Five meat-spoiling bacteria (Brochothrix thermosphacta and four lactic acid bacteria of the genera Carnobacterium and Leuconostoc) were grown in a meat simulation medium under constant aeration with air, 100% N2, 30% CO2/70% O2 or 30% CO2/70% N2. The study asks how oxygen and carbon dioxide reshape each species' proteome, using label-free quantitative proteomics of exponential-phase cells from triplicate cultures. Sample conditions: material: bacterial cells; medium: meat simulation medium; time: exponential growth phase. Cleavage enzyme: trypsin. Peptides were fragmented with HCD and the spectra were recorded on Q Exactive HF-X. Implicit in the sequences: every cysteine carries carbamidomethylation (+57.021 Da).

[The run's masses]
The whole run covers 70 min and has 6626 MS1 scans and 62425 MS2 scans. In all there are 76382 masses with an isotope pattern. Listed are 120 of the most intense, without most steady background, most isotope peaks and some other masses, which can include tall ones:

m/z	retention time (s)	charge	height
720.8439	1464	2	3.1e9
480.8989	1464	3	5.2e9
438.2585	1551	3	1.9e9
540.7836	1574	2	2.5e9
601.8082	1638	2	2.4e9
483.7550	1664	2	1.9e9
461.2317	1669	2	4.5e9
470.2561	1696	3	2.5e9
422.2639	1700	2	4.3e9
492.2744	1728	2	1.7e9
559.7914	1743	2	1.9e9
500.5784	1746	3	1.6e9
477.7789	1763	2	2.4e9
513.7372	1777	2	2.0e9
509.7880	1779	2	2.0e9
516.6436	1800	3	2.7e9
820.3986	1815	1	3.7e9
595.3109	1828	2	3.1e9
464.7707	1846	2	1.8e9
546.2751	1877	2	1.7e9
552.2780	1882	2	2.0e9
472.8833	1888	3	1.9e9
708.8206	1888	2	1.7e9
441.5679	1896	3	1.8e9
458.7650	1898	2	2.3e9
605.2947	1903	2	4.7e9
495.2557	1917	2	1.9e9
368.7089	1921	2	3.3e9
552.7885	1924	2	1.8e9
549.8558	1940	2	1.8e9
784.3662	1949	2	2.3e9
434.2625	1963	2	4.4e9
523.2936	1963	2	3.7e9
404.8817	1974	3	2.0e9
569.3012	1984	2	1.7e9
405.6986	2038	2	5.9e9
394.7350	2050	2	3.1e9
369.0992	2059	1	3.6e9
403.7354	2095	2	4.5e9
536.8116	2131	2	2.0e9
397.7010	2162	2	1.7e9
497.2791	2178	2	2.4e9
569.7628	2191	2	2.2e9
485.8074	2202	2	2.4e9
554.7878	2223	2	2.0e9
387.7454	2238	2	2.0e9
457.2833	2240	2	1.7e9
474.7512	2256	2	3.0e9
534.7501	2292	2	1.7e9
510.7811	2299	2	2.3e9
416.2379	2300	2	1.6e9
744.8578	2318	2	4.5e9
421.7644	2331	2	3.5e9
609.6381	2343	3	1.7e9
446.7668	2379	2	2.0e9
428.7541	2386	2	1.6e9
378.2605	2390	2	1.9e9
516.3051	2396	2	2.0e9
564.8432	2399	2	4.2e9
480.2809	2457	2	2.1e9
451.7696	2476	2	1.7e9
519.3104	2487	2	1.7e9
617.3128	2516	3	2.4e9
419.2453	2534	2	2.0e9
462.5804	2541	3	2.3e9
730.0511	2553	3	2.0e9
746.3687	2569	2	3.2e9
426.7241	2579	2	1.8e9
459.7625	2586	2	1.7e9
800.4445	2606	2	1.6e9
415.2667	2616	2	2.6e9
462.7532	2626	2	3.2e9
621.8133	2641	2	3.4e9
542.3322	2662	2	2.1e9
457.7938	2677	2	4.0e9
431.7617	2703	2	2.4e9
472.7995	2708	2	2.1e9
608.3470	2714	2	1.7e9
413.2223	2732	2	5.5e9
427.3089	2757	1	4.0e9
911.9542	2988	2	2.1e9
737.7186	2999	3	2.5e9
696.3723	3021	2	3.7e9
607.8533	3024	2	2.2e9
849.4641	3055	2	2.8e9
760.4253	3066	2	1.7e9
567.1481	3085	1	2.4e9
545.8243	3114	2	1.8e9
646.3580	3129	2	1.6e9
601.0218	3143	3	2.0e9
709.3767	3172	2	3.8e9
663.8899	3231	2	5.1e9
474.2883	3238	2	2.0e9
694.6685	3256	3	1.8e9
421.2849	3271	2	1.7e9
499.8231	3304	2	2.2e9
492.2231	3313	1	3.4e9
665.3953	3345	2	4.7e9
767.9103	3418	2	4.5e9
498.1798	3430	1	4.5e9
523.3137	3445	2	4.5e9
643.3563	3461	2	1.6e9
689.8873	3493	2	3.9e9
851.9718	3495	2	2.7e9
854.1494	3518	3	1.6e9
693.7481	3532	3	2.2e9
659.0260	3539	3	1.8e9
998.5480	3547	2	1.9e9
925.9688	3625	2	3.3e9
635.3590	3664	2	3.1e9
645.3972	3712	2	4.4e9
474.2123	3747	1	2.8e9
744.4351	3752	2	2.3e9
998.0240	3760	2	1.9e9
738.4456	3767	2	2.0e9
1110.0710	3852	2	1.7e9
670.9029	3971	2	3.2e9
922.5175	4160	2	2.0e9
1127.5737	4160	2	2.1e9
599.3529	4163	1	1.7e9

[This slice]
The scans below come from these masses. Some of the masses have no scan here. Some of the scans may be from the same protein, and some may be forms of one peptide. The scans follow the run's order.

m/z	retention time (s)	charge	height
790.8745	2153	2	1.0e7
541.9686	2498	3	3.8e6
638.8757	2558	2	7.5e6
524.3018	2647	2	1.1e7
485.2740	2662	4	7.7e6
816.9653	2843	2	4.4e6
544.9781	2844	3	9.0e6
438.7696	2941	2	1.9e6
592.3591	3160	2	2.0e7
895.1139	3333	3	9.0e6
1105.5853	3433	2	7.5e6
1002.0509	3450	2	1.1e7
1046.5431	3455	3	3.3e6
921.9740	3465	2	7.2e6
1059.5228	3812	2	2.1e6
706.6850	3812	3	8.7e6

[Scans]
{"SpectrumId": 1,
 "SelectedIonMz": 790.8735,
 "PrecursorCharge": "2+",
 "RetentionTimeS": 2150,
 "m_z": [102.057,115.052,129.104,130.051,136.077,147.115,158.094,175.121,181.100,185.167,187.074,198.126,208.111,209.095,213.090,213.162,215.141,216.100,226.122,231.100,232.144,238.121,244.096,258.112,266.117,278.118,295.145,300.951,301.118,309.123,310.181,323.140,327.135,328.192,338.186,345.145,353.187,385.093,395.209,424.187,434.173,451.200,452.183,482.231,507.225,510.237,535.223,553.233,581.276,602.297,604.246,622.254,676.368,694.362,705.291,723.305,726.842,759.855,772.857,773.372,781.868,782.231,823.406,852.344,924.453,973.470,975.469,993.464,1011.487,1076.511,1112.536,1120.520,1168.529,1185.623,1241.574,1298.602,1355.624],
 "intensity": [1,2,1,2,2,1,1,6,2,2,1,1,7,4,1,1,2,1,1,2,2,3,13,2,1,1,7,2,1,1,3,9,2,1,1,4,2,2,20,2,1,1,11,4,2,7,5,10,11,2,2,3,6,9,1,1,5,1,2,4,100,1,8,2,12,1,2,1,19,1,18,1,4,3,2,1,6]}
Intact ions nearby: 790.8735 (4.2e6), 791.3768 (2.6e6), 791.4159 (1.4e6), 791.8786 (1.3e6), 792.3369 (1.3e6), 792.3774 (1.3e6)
Suggested sequence: QPGGETSTELADGYR
Probability: 99%
Source protein: Phosphate/phosphite/phosphonate ABC transporter substrate-binding protein (RAK27_02665, A0AAW9JMC6)
Fragment assignments: 175.121 is y1+, 338.186 is y2+, 395.209 is y3+, 510.237 is y4+, 581.276 is y5+, 694.362 is y6+, 823.406 is y7+, 924.453 is y8+, 1011.487 is y9+, 1112.536 is y10+, 1241.574 is y11+, 1298.602 is y12+, 1355.624 is y13+, 726.842 is y14++, 226.122 is b2+, 158.094 is y1-NH3+, 208.111 is b2-H2O+, 209.095 is b2-NH3+, 266.117 is b3-NH3+, 323.140 is b4-NH3+, 451.200 is b5-H2O+, 452.183 is b5-NH3+, 553.233 is b6-NH3+, 1168.529 is b12-H2O+, 198.126 is a2+, 781.868 is p-H2O++, 115.052 is internal-GG, 187.074 is internal-GE, 213.090 is internal-ET-H2O, 231.100 is internal-ET, 244.096 is internal-GGE, 345.145 is internal-GGET, 102.057 is imm(E), 136.077 is imm(Y)

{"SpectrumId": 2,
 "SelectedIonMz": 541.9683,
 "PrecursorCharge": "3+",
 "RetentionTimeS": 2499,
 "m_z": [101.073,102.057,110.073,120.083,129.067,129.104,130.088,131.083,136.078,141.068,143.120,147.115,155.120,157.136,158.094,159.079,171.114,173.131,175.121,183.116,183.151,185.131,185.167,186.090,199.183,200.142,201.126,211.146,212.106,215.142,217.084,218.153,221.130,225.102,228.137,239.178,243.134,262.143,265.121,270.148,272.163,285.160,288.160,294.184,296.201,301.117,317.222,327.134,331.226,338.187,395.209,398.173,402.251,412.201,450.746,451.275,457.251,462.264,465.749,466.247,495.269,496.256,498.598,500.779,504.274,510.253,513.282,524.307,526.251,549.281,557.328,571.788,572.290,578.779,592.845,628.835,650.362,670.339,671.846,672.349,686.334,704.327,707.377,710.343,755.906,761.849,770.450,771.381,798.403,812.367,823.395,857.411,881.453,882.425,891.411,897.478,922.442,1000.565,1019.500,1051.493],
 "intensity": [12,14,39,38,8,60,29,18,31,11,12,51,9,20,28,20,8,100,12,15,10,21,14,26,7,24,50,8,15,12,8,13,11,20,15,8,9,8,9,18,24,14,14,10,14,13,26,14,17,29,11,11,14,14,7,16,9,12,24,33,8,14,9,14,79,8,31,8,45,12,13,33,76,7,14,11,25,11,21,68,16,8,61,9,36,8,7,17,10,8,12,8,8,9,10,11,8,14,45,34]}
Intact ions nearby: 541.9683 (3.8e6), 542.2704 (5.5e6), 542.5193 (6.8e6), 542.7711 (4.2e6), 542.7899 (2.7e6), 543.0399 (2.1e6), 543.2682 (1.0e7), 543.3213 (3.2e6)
Suggested sequence: IPNDAIAVRPDLSDK
Probability: 90%
Source protein: Phosphate/phosphite/phosphonate ABC transporter substrate-binding protein (RAK27_02665, A0AAW9JMC6)
Fragment assignments: 147.115 is y1+, 262.143 is y2+, 462.264 is y4+, 1000.565 is y9+, 500.779 is y9++, 557.328 is y10++, 592.845 is y11++, 650.362 is y12++, 707.377 is y13++, 755.906 is y14++, 504.274 is y14+++, 211.146 is b2+, 524.307 is b10++, 129.104 is y1-H2O+, 130.088 is y1-NH3+, 183.151 is a2+

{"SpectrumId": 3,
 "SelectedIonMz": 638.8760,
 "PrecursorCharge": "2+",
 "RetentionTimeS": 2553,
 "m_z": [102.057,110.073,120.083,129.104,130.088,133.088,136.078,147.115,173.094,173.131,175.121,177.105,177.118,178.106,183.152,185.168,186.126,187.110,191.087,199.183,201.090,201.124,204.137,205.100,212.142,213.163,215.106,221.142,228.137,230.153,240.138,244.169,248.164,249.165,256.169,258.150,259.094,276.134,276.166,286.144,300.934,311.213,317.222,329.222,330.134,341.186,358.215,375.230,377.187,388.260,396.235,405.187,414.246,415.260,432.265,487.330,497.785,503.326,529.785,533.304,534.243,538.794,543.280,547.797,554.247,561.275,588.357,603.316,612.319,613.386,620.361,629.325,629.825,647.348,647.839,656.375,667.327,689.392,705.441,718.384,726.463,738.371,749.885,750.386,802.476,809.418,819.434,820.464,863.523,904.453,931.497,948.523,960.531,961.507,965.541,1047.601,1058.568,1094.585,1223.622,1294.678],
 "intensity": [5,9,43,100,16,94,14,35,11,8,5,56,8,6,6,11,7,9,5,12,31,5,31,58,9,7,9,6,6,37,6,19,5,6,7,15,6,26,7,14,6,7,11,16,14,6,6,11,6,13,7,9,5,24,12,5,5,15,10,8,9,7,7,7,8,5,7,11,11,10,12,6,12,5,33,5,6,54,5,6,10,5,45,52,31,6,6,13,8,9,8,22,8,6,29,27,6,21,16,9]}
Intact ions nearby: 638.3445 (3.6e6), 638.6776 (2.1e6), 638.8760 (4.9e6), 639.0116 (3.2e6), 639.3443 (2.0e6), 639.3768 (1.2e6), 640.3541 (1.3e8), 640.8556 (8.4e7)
Suggested sequence: TKVQDAFVAIGK
Probability: 99%
Source protein: Phosphate/phosphite/phosphonate ABC transporter substrate-binding protein (RAK27_02665, A0AAW9JMC6)
Fragment assignments: 147.115 is y1+, 204.137 is y2+, 317.222 is y3+, 388.260 is y4+, 487.330 is y5+, 705.441 is y7+, 820.464 is y8+, 948.523 is y9+, 1047.601 is y10+, 588.357 is y11++, 230.153 is b2+, 329.222 is b3+, 960.531 is b9+, 129.104 is y1-H2O+, 130.088 is y1-NH3+, 186.126 is y2-H2O+, 187.110 is y2-NH3+, 931.497 is y9-NH3+, 212.142 is b2-H2O+, 311.213 is b3-H2O+, 120.083 is imm(F)

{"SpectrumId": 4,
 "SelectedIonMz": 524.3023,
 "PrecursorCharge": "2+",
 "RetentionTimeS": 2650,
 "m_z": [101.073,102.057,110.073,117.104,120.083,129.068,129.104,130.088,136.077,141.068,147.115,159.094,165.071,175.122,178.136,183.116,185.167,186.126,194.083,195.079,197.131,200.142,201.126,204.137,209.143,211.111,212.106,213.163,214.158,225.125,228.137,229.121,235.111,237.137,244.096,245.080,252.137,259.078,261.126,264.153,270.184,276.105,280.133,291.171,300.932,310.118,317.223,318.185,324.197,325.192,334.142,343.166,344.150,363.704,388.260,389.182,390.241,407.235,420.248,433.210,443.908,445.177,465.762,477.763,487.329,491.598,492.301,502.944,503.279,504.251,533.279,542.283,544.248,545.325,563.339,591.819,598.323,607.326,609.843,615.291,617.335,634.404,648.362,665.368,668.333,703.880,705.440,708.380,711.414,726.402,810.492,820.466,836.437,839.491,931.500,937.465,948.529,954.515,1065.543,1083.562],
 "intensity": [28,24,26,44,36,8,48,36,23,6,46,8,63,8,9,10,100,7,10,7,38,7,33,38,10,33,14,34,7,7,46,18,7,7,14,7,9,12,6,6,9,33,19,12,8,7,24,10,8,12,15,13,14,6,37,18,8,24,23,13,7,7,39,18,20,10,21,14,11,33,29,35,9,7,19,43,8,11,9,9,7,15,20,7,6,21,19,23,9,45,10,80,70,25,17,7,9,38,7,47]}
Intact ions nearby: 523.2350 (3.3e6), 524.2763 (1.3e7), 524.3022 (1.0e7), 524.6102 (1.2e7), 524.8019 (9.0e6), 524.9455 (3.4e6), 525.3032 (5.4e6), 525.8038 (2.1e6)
Against scan 3, this peptide measures about 229.15 Da lighter. The peaks in common include scan 3's y1+, y2+, y3+, y4+, y5+, y7+, y8+ and y9+.
Suggested sequence: VQDAFVAIGK
Probability: 99%
Source protein: Phosphate/phosphite/phosphonate ABC transporter substrate-binding protein (RAK27_02665, A0AAW9JMC6)
Fragment assignments: 147.115 is y1+, 204.137 is y2+, 317.223 is y3+, 388.260 is y4+, 487.329 is y5+, 634.404 is y6+, 705.440 is y7+, 820.466 is y8+, 948.529 is y9+, 228.137 is b2+, 343.166 is b3+, 129.104 is y1-H2O+, 130.088 is y1-NH3+, 186.126 is y2-H2O+, 931.500 is y9-NH3+, 465.762 is y9-H2O++, 211.111 is b2-NH3+, 544.248 is b5-NH3+, 200.142 is a2+, 318.185 is internal-AFV, 334.142 is internal-DAF, 101.073 is imm(Q), 120.083 is imm(F)
Probably mixed in: M[Oxidation]QLVEDLYRPYK (3+, m/z 524.28): 276.105 is b2+, 407.235 is y3+, 563.339 is y4+, 726.402 is y5+, 839.491 is y6+, 954.515 is y7+, 1083.562 is y8+

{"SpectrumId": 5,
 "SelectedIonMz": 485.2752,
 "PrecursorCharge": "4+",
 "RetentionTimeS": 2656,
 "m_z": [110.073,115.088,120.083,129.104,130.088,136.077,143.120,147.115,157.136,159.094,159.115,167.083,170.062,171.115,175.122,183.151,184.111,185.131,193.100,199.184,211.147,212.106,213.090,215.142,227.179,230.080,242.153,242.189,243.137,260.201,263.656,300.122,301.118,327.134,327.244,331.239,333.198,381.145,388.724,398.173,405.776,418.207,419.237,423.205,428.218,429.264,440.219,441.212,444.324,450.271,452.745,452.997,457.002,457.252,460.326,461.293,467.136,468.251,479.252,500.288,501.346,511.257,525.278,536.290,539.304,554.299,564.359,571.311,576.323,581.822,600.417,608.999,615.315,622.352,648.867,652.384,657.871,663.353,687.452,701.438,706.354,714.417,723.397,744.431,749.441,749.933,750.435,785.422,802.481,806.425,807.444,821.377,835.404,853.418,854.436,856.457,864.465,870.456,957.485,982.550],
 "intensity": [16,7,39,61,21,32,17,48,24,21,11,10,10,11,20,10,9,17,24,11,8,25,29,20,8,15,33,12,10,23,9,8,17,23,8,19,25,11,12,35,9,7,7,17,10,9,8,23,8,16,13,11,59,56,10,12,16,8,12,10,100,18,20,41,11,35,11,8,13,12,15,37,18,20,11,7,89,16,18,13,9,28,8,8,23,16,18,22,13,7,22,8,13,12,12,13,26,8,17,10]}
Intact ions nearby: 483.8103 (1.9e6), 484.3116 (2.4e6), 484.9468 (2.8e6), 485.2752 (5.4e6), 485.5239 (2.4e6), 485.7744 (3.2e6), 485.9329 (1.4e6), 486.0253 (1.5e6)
Compared with scan 2, this peptide measures about 314.19 Da heavier. The peaks in common include that scan's b2+ and y1+. Moved by the same mass, divided by the ion's charge: scan 2's y2+ to 576.323 (y4+ here), y9++ to 657.871 (y11++ here), y10++ to 714.417 (y12++ here), y11++ to 749.933 (y13++ here), y12++ to 807.444 (y14++ here).
Suggested sequence: IPNDAIAVRPDLSDKWK
Probability: 99%
Source protein: Phosphate/phosphite/phosphonate ABC transporter substrate-binding protein (RAK27_02665, A0AAW9JMC6)
Fragment assignments: 147.115 is y1+, 333.198 is y2+, 461.293 is y3+, 576.323 is y4+, 663.353 is y5+, 388.724 is y6++, 622.352 is y10++, 657.871 is y11++, 714.417 is y12++, 749.933 is y13++, 500.288 is y13+++, 807.444 is y14++, 864.465 is y15++, 608.999 is y16+++, 457.002 is y16++++, 211.147 is b2+, 440.219 is b4+, 511.257 is b5+, 581.822 is b11++, 129.104 is y1-H2O+, 130.088 is y1-NH3+, 648.867 is y11-H2O++, 183.151 is a2+, 301.118 is internal-NDA, 327.134 is internal-PND, 398.173 is internal-PNDA, 159.094 is imm(W), 457.252 is y16++++ isotope, 750.435 is y13++ isotope
Probably mixed in: TTHTIPDSVGIALK (3+, m/z 484.95): 260.201 is y2+, 331.239 is y3+, 441.212 is b4+, 444.324 is y4+, 501.346 is y5+, 554.299 is b5+, 600.417 is y6+, 687.452 is y7+, 802.481 is y8+, 853.418 is b8+

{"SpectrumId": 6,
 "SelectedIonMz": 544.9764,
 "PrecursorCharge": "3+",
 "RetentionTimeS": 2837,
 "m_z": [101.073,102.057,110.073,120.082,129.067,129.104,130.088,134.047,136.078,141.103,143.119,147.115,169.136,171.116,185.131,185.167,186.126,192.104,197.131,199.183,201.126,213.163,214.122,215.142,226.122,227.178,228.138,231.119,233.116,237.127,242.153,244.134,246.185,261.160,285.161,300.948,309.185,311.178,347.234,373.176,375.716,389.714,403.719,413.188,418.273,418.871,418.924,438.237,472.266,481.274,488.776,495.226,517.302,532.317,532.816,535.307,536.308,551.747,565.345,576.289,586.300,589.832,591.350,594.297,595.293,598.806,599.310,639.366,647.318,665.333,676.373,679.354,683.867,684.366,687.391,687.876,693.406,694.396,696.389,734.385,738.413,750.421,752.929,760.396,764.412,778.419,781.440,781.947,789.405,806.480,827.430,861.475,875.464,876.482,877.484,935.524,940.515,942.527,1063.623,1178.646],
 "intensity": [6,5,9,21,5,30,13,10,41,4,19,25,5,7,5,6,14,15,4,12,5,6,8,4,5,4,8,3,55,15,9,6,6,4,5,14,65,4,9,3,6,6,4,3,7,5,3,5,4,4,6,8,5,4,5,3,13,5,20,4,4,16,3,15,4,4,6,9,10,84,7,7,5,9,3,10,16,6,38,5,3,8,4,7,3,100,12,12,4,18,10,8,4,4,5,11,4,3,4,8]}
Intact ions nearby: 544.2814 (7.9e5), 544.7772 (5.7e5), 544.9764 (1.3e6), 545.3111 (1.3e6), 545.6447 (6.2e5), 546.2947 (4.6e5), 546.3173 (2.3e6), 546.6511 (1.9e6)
Suggested sequence: AGINVDKEIQFATVK
Probability: 99%
Source protein: Phosphate/phosphite/phosphonate ABC transporter substrate-binding protein (RAK27_02665, A0AAW9JMC6)
Fragment assignments: 147.115 is y1+, 246.185 is y2+, 347.234 is y3+, 418.273 is y4+, 565.345 is y5+, 693.406 is y6+, 806.480 is y7+, 935.524 is y8+, 1063.623 is y9+, 532.317 is y9++, 1178.646 is y10+, 589.832 is y10++, 639.366 is y11++, 696.389 is y12++, 752.929 is y13++, 781.440 is y14++, 129.067 is b2+, 242.153 is b3+, 827.430 is b8+, 940.515 is b9+, 129.104 is y1-H2O+, 130.088 is y1-NH3+, 201.126 is y4-NH3++, 676.373 is y6-NH3+, 687.391 is y12-H2O++, 687.876 is y12-NH3++, 438.237 is b5-NH3+, 101.073 is a2+, 285.161 is internal-GIN, 373.176 is internal-DKE, 102.057 is imm(E), 120.082 is imm(F), 532.816 is y9++ isotope, 781.947 is y14++ isotope

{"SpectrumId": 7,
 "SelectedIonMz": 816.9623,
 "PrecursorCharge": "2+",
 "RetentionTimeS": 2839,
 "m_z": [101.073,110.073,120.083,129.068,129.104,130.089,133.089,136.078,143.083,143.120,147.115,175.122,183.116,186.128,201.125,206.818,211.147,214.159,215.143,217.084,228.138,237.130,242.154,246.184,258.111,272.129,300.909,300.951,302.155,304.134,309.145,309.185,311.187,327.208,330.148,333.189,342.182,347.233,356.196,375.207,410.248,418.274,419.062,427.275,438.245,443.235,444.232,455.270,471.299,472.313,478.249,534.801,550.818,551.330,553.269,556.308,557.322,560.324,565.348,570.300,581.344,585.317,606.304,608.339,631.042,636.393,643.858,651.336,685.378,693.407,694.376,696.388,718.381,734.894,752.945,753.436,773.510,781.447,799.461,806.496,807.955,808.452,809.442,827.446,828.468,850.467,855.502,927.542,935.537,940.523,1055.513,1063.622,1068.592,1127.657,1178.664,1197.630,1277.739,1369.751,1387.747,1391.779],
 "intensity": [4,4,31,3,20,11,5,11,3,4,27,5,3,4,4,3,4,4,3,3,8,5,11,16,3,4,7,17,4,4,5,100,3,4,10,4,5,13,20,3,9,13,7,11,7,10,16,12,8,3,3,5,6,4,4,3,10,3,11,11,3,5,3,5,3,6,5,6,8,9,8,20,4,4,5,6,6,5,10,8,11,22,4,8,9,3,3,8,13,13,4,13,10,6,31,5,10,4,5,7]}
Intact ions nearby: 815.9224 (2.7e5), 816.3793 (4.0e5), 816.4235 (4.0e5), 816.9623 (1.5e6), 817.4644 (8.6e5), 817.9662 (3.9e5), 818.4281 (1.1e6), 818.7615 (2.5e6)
Same neutral mass as scan 6, at another charge and at about the same time. Recurring here: that scan's y6+, y7+, y8+, y9+, y10+, y12++, y13++ and y14++.
Suggested sequence: AGINVDKEIQFATVK
Probability: 99%
Source protein: Phosphate/phosphite/phosphonate ABC transporter substrate-binding protein (RAK27_02665, A0AAW9JMC6)
Fragment assignments: 147.115 is y1+, 246.184 is y2+, 347.233 is y3+, 418.274 is y4+, 565.348 is y5+, 693.407 is y6+, 806.496 is y7+, 935.537 is y8+, 1063.622 is y9+, 1178.664 is y10+, 1277.739 is y11+, 1391.779 is y12+, 696.388 is y12++, 752.945 is y13++, 781.447 is y14++, 129.068 is b2+, 242.154 is b3+, 356.196 is b4+, 455.270 is b5+, 570.300 is b6+, 827.446 is b8+, 940.523 is b9+, 1068.592 is b10+, 534.801 is b10++, 608.339 is b11++, 643.858 is b12++, 1387.747 is b13+, 694.376 is b13++, 129.104 is y1-H2O+, 130.089 is y1-NH3+, 438.245 is b5-NH3+, 553.269 is b6-NH3+, 1369.751 is b13-H2O+, 685.378 is b13-H2O++, 101.073 is a2+, 214.159 is a3+, 427.275 is a5+, 807.955 is p-H2O++, 808.452 is p-NH3++, 327.208 is internal-INV, 120.083 is imm(F)
Probably mixed in: STGPYSLVTQQPLGGK (2+, m/z 816.95): 471.299 is y5+, 828.468 is y8+, 927.542 is y9+, 1127.657 is y11+

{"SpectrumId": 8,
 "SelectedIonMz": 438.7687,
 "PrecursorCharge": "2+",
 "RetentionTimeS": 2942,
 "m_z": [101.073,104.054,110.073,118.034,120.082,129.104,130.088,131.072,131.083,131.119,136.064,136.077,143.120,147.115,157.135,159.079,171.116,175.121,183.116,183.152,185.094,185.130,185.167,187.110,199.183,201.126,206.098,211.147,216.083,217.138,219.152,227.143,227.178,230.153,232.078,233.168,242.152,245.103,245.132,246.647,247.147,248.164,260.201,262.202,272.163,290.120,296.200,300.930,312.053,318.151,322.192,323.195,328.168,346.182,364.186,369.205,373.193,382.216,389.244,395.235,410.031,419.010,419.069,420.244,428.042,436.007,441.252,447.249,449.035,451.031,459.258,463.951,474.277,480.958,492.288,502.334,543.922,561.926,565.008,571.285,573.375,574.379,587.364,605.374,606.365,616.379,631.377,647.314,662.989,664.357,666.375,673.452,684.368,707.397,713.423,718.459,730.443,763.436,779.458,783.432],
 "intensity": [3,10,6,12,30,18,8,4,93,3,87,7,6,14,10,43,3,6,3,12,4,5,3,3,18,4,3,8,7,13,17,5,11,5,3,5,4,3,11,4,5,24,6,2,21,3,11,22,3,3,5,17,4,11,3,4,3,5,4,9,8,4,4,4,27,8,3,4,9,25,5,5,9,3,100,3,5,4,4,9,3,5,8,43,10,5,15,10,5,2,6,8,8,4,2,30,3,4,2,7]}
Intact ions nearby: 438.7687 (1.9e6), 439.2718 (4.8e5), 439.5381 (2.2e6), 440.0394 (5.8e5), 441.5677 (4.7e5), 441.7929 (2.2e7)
Suggested sequence: SAILPFTK
Probability: 99%
Source protein: DNA repair protein RecO (recO, A0AAW9K0T8)
Fragment assignments: 147.115 is y1+, 248.164 is y2+, 395.235 is y3+, 492.288 is y4+, 246.647 is y4++, 605.374 is y5+, 718.459 is y6+, 159.079 is b2+, 272.163 is b3+, 129.104 is y1-H2O+, 130.088 is y1-NH3+, 230.153 is y2-H2O+, 474.277 is y4-H2O+, 587.364 is y5-H2O+, 131.083 is a2+, 157.135 is internal-AI-CO, 183.152 is internal-LP-CO, 185.130 is internal-AI, 199.183 is internal-IL-CO, 211.147 is internal-LP, 217.138 is internal-PF-CO, 227.178 is internal-IL, 245.132 is internal-PF, 328.168 is internal-PFT-H2O, 346.182 is internal-PFT, 120.082 is imm(F)

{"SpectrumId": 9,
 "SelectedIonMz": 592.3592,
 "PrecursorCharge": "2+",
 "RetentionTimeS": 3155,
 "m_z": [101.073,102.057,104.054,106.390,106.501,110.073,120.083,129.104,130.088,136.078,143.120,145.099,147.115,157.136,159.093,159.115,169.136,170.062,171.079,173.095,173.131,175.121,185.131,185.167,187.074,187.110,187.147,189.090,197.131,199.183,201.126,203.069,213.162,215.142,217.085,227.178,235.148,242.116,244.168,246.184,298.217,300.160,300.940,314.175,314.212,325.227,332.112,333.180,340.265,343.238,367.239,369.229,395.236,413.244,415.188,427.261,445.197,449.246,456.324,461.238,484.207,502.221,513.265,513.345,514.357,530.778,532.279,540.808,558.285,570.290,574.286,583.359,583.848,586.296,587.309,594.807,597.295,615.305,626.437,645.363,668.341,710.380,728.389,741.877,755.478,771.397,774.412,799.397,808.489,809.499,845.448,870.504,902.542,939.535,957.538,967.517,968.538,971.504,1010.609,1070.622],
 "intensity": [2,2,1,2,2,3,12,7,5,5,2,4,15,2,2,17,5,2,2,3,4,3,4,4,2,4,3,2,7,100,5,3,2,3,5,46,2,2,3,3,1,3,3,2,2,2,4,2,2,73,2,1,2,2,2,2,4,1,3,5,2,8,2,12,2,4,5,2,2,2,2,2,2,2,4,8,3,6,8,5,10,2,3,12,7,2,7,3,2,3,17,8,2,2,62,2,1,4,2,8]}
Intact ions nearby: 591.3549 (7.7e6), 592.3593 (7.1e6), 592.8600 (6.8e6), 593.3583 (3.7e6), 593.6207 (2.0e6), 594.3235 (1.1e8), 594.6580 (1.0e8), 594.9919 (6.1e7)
Suggested sequence: LLSDELGIPVK
Probability: 99%
Source protein: Phosphate/phosphite/phosphonate ABC transporter substrate-binding protein (RAK27_02665, A0AAW9JMC6)
Fragment assignments: 147.115 is y1+, 246.184 is y2+, 343.238 is y3+, 456.324 is y4+, 513.345 is y5+, 626.437 is y6+, 755.478 is y7+, 870.504 is y8+, 957.538 is y9+, 1070.622 is y10+, 227.178 is b2+, 314.212 is b3+, 558.285 is b5+, 728.389 is b7+, 129.104 is y1-H2O+, 130.088 is y1-NH3+, 325.227 is y3-H2O+, 939.535 is y9-H2O+, 710.380 is b7-H2O+, 199.183 is a2+, 583.359 is p-H2O++, 583.848 is p-NH3++, 169.136 is internal-PV-CO, 173.131 is internal-LS-CO, 197.131 is internal-PV, 201.126 is internal-LS, 203.069 is internal-SD, 300.160 is internal-ELG, 332.112 is internal-SDE, 367.239 is internal-GIPV, 413.244 is internal-ELGI, 415.188 is internal-DELG, 445.197 is internal-LSDE, 102.057 is imm(E)
Probably mixed in: ILIAEIAGAGEK (2+, m/z 592.86): 333.180 is y3+, 340.265 is b3+, 461.238 is y5+, 532.279 is y6+, 645.363 is y7+, 774.412 is y8+, 845.448 is y9+

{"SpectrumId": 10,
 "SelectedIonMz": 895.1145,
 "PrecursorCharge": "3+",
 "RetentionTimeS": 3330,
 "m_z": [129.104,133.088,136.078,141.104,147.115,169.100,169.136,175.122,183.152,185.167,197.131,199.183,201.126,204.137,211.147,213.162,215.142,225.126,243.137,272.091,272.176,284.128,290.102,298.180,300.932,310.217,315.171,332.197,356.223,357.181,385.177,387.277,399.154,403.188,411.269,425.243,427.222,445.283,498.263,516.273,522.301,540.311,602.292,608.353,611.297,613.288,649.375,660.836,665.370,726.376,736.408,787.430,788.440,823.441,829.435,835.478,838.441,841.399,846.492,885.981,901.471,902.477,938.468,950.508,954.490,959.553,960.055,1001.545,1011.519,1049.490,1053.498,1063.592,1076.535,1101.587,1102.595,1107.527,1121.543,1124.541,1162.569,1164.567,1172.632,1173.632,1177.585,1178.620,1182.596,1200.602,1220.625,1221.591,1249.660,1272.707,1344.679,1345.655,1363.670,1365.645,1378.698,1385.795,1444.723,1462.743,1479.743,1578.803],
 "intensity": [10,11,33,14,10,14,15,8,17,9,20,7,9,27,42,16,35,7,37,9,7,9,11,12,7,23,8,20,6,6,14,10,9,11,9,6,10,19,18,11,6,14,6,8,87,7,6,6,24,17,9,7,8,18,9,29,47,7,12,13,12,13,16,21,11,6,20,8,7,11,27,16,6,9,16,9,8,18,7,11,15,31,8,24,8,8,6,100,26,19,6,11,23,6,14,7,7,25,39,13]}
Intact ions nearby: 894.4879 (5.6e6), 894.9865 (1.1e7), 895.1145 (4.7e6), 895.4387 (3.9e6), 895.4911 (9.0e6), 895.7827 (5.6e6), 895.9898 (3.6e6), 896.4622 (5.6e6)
Suggested sequence: ELISSLYAHEGYVPADDSSFDIVR
Probability: 99%
Source protein: Phosphate/phosphite/phosphonate ABC transporter substrate-binding protein (RAK27_02665, A0AAW9JMC6)
Fragment assignments: 175.122 is y1+, 387.277 is y3+, 649.375 is y5+, 736.408 is y6+, 823.441 is y7+, 938.468 is y8+, 1053.498 is y9+, 1124.541 is y10+, 1221.591 is y11+, 611.297 is y11++, 660.836 is y12++, 1164.567 is y21++, 243.137 is b2+, 356.223 is b3+, 1200.602 is b11+, 1363.670 is b12+, 1462.743 is b13+, 602.292 is y11-H2O++, 225.126 is b2-H2O+, 425.243 is b4-H2O+, 1182.596 is b11-H2O+, 1345.655 is b12-H2O+, 1444.723 is b13-H2O+, 215.142 is a2+, 272.091 is internal-DSS-H2O, 284.128 is internal-PAD, 290.102 is internal-DSS, 399.154 is internal-PADD, 136.078 is imm(Y)
Probably mixed in: IPVTEADLDGLGYLQGK (2+, m/z 894.98): 147.115 is y1+, 204.137 is y2+, 211.147 is b2+, 310.217 is b3+, 332.197 is y3+, 411.269 is b4+, 445.283 is y4+, 540.311 is b5+, 608.353 is y5+, 665.370 is y6+, 726.376 is b7+, 835.478 is y8+, 950.508 is y9+, 954.490 is b9+, 1011.519 is b10+, 1063.592 is y10+, 1178.620 is y11+, 1249.660 is y12+, 1344.679 is b13+, 1378.698 is y13+, 1479.743 is y14+

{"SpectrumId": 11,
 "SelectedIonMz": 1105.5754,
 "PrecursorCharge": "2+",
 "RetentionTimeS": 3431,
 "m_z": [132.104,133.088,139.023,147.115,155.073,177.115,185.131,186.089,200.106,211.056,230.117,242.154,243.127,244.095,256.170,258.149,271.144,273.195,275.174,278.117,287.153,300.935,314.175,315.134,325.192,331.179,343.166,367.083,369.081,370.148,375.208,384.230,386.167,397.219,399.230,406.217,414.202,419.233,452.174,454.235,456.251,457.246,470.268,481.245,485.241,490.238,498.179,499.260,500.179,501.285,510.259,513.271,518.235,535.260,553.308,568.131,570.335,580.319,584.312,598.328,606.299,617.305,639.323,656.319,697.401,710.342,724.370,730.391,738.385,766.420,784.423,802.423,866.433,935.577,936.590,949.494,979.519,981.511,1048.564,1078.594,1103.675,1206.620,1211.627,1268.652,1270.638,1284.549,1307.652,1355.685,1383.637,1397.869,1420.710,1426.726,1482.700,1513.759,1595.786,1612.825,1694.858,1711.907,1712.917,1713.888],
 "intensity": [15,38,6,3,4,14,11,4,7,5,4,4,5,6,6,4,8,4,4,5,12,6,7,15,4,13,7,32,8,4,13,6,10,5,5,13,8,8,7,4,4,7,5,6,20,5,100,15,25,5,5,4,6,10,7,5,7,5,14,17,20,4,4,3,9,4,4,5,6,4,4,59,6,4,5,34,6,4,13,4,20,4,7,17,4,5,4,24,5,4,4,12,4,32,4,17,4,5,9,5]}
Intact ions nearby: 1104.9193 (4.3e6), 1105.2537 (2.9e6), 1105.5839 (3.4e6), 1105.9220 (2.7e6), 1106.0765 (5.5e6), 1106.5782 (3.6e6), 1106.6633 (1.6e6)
Suggested sequence: IAAQDVVSASGYVFPVAEMQK
Probability: 99%
Source protein: Phosphate/phosphite/phosphonate ABC transporter substrate-binding protein (RAK27_02665, A0AAW9JMC6)
Fragment assignments: 147.115 is y1+, 275.174 is y2+, 406.217 is y3+, 535.260 is y4+, 606.299 is y5+, 802.423 is y7+, 949.494 is y8+, 1048.564 is y9+, 1211.627 is y10+, 1268.652 is y11+, 1355.685 is y12+, 1426.726 is y13+, 1513.759 is y14+, 1612.825 is y15+, 1711.907 is y16+, 185.131 is b2+, 256.170 is b3+, 384.230 is b4+, 499.260 is b5+, 598.328 is b6+, 697.401 is b7+, 258.149 is y2-NH3+, 518.235 is y4-NH3+, 1595.786 is y15-NH3+, 1694.858 is y16-NH3+, 481.245 is b5-H2O+, 580.319 is b6-H2O+, 766.420 is b8-H2O+, 981.511 is b11-H2O+, 570.335 is a6+, 271.144 is internal-AAQ, 314.175 is internal-DVV, 315.134 is internal-AQD, 343.166 is internal-QDV, 414.202 is internal-AQDV, 656.319 is internal-PVAEMQ, 1712.917 is y16+ isotope

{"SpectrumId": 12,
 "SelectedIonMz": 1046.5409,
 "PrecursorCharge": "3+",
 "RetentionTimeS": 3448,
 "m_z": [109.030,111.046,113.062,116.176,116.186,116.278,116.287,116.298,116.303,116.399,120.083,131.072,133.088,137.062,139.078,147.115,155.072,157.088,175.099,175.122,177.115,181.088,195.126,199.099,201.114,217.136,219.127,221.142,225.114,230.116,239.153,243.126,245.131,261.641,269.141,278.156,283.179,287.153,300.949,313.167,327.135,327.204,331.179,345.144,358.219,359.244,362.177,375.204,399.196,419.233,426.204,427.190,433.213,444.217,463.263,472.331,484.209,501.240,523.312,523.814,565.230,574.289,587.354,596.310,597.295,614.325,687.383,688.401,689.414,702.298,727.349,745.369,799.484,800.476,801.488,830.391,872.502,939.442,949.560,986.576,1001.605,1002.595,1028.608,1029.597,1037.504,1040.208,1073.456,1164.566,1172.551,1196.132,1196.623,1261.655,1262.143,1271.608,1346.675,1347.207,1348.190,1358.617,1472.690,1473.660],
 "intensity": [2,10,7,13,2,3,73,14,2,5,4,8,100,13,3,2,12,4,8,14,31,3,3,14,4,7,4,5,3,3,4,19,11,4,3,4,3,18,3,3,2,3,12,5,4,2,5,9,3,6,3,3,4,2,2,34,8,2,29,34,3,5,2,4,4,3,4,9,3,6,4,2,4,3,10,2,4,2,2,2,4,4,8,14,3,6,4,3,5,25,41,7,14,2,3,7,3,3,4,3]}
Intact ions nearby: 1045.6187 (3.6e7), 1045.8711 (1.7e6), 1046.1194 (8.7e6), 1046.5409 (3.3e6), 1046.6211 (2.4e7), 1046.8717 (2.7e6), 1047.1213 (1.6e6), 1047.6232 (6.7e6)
Suggested sequence: QTDVGIMPPNAYVLGHEQEAADAILQAQ[Deamidated]R selected as M+1
Probability: 70%
Alternatives: QTDVGIMPPNAYVLGHEQEAADAILQAQR selected as M+2 (prob. 10%)
A deamidated peptide is hard to tell from a heavier isotope of the unmodified one.
Source protein: Phosphate/phosphite/phosphonate ABC transporter substrate-binding protein (RAK27_02665, A0AAW9JMC6), if the peptide is right
Fragment assignments for the leading candidate: 175.122 is y1+, 375.204 is y3+, 800.476 is y7+, 1196.623 is y22++, 1262.143 is y23++, 1347.207 is y25++, 230.116 is b2+, 345.144 is b3+, 444.217 is b4+, 501.240 is b5+, 614.325 is b6+, 745.369 is b7+, 327.135 is b3-H2O+, 426.204 is b4-H2O+, 427.190 is b4-NH3+, 484.209 is b5-NH3+, 596.310 is b6-H2O+, 597.295 is b6-NH3+, 727.349 is b7-H2O+, 1040.208 is p-H2O+++

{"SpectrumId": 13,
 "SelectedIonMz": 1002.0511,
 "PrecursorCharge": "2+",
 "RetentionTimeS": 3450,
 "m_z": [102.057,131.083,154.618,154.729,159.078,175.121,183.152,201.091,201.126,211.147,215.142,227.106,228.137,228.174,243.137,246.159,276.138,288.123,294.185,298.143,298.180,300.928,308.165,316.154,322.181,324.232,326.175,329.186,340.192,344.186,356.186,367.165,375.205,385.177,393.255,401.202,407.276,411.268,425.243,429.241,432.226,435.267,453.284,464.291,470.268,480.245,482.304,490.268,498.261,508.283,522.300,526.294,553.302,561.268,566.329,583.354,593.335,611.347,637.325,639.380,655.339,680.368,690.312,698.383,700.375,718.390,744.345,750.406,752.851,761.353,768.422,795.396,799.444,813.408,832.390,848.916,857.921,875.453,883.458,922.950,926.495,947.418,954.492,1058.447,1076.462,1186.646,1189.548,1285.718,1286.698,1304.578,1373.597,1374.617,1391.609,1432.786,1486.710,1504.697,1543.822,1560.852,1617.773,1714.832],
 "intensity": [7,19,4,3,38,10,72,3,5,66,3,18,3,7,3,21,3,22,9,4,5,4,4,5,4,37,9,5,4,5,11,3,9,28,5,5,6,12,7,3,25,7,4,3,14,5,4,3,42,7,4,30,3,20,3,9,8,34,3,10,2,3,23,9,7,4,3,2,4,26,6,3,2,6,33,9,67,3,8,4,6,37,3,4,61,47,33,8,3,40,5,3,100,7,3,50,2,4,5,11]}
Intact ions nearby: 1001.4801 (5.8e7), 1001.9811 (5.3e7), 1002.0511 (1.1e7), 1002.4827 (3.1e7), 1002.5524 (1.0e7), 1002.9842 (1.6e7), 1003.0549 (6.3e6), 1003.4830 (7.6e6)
Suggested sequence: ELTVQFVPTIEANTIEAK
Probability: 90%
Source protein: Phosphate/phosphite/phosphonate ABC transporter substrate-binding protein (RAK27_02665, A0AAW9JMC6)
Fragment assignments: 875.453 is y8+, 1186.646 is y11+, 1285.718 is y12+, 1432.786 is y13+, 1560.852 is y14+, 243.137 is b2+, 344.186 is b3+, 718.390 is b6+, 1543.822 is b14+, 201.126 is y2-NH3+, 329.186 is y3-H2O+, 326.175 is b3-H2O+, 425.243 is b4-H2O+, 553.302 is b5-H2O+, 700.375 is b6-H2O+, 799.444 is b7-H2O+, 102.057 is a1+, 215.142 is a2+

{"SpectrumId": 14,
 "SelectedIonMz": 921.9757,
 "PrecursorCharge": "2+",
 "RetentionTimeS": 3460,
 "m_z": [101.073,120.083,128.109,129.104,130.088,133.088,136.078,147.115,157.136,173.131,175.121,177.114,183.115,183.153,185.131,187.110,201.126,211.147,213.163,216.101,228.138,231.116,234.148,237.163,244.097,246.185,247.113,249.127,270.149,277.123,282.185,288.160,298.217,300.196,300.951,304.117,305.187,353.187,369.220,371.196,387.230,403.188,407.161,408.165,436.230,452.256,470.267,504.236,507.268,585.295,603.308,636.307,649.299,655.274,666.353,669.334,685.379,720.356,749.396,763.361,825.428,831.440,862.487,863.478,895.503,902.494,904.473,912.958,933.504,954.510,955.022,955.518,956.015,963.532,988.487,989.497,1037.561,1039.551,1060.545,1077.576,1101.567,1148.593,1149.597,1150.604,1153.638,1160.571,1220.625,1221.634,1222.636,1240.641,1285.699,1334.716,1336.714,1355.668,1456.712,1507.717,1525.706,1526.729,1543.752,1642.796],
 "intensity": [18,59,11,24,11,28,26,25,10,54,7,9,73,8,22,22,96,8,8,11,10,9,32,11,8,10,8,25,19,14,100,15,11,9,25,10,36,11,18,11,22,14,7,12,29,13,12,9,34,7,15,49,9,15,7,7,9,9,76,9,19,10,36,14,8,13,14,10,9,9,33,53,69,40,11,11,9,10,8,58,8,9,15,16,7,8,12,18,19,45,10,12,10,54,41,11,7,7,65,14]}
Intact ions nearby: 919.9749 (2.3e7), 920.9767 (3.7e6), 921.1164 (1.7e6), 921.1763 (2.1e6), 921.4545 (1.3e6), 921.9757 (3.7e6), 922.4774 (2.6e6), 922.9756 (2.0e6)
Suggested sequence: VTVSTDYNTIIEAMASK
Probability: 99%
Source protein: Phosphate/phosphite/phosphonate ABC transporter substrate-binding protein (RAK27_02665, A0AAW9JMC6)
Fragment assignments: 147.115 is y1+, 234.148 is y2+, 305.187 is y3+, 436.230 is y4+, 507.268 is y5+, 636.307 is y6+, 749.396 is y7+, 862.487 is y8+, 963.532 is y9+, 1077.576 is y10+, 1240.641 is y11+, 1355.668 is y12+, 1456.712 is y13+, 1543.752 is y14+, 201.126 is b2+, 300.196 is b3+, 387.230 is b4+, 603.308 is b6+, 129.104 is y1-H2O+, 130.088 is y1-NH3+, 288.160 is y3-NH3+, 1060.545 is y10-NH3+, 1222.636 is y11-H2O+, 669.334 is y12-H2O++, 720.356 is y13-NH3++, 1526.729 is y14-NH3+, 183.115 is b2-H2O+, 282.185 is b3-H2O+, 369.220 is b4-H2O+, 470.267 is b5-H2O+, 585.295 is b6-H2O+, 173.131 is a2+, 187.110 is internal-VS, 216.101 is internal-NT, 304.117 is internal-STD, 403.188 is internal-VSTD, 136.078 is imm(Y)

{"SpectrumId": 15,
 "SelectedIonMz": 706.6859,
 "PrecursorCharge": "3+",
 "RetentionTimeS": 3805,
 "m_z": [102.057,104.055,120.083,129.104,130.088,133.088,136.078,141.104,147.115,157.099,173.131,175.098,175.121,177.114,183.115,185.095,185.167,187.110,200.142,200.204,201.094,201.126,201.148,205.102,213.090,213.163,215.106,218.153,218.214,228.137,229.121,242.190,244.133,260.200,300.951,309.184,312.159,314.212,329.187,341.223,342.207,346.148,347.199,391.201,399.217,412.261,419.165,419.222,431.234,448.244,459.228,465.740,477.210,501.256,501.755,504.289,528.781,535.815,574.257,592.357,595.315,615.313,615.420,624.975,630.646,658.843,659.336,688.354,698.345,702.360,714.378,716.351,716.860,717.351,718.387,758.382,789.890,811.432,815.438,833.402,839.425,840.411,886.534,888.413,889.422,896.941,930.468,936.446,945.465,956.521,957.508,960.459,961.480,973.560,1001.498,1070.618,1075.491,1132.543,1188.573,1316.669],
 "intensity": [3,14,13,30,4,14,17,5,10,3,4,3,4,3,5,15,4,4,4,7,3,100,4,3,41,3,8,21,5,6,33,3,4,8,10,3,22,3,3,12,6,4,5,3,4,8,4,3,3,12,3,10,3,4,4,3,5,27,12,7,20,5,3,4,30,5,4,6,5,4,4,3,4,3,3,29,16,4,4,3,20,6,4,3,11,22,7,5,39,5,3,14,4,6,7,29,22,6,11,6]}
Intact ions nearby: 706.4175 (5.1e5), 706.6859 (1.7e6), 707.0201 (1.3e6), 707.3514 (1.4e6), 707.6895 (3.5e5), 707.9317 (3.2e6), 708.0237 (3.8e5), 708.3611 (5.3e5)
Suggested sequence: DLPDVFDKLDAMYFTEAK
Probability: 99%
Source protein: Phosphate/phosphite/phosphonate ABC transporter substrate-binding protein (RAK27_02665, A0AAW9JMC6)
Fragment assignments: 147.115 is y1+, 218.153 is y2+, 347.199 is y3+, 448.244 is y4+, 595.315 is y5+, 758.382 is y6+, 889.422 is y7+, 960.459 is y8+, 1075.491 is y9+, 1188.573 is y10+, 1316.669 is y11+, 658.843 is y11++, 716.351 is y12++, 789.890 is y13++, 839.425 is y14++, 896.941 is y15++, 945.465 is y16++, 630.646 is y16+++, 229.121 is b2+, 930.468 is b8+, 465.740 is b8++, 615.313 is b11++, 129.104 is y1-H2O+, 130.088 is y1-NH3+, 200.142 is y2-H2O+, 329.187 is y3-H2O+, 201.126 is a2+, 185.095 is internal-PD-CO, 187.110 is internal-DV-CO, 213.090 is internal-PD, 215.106 is internal-DV, 242.190 is internal-KL, 244.133 is internal-DK, 312.159 is internal-PDV, 391.201 is internal-FDK, 459.228 is internal-PDVF, 504.289 is internal-FDKL, 574.257 is internal-PDVFD, 102.057 is imm(E), 104.055 is imm(M), 120.083 is imm(F), 136.078 is imm(Y)

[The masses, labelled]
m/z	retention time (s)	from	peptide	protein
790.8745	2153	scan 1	QPGGETSTELADGYR	Phosphate/phosphite/phosphonate ABC transporter substrate-binding protein (A0AAW9JMC6)
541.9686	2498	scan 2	IPNDAIAVRPDLSDK	Phosphate/phosphite/phosphonate ABC transporter substrate-binding protein (A0AAW9JMC6)
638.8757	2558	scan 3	TKVQDAFVAIGK	Phosphate/phosphite/phosphonate ABC transporter substrate-binding protein (A0AAW9JMC6)
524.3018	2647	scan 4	VQDAFVAIGK	Phosphate/phosphite/phosphonate ABC transporter substrate-binding protein (A0AAW9JMC6)
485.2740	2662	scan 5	IPNDAIAVRPDLSDKWK	Phosphate/phosphite/phosphonate ABC transporter substrate-binding protein (A0AAW9JMC6)
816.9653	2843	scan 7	AGINVDKEIQFATVK	Phosphate/phosphite/phosphonate ABC transporter substrate-binding protein (A0AAW9JMC6)
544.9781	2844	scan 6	AGINVDKEIQFATVK	Phosphate/phosphite/phosphonate ABC transporter substrate-binding protein (A0AAW9JMC6)
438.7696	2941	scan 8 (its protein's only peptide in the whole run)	SAILPFTK	recO (rests on one peptide)
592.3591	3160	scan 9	LLSDELGIPVK	Phosphate/phosphite/phosphonate ABC transporter substrate-binding protein (A0AAW9JMC6)
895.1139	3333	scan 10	ELISSLYAHEGYVPADDSSFDIVR	Phosphate/phosphite/phosphonate ABC transporter substrate-binding protein (A0AAW9JMC6)
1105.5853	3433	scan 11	IAAQDVVSASGYVFPVAEMQK	Phosphate/phosphite/phosphonate ABC transporter substrate-binding protein (A0AAW9JMC6)
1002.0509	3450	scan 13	ELTVQFVPTIEANTIEAK	Phosphate/phosphite/phosphonate ABC transporter substrate-binding protein (A0AAW9JMC6)
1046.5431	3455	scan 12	QTDVGIMPPNAYVLGHEQEAADAILQAQ[Deamidated]R selected as M+1 (uncertain)	Phosphate/phosphite/phosphonate ABC transporter substrate-binding protein (A0AAW9JMC6), if the peptide is right
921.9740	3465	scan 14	VTVSTDYNTIIEAMASK	Phosphate/phosphite/phosphonate ABC transporter substrate-binding protein (A0AAW9JMC6)
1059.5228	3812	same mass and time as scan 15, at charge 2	DLPDVFDKLDAMYFTEAK	Phosphate/phosphite/phosphonate ABC transporter substrate-binding protein (A0AAW9JMC6)
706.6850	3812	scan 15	DLPDVFDKLDAMYFTEAK	Phosphate/phosphite/phosphonate ABC transporter substrate-binding protein (A0AAW9JMC6)

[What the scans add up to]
- Scans 1, 2, 3, 4, 5, 6, 7, 9, 10, 11, 13, 14 and 15: 12 peptides of Phosphate/phosphite/phosphonate ABC transporter substrate-binding protein (RAK27_02665, A0AAW9JMC6). These scans cover residues 40-57, 64-91, 125-139, 161-196, 226-272 and 278-301 of its 309 residues. Scan 12 may belong here too.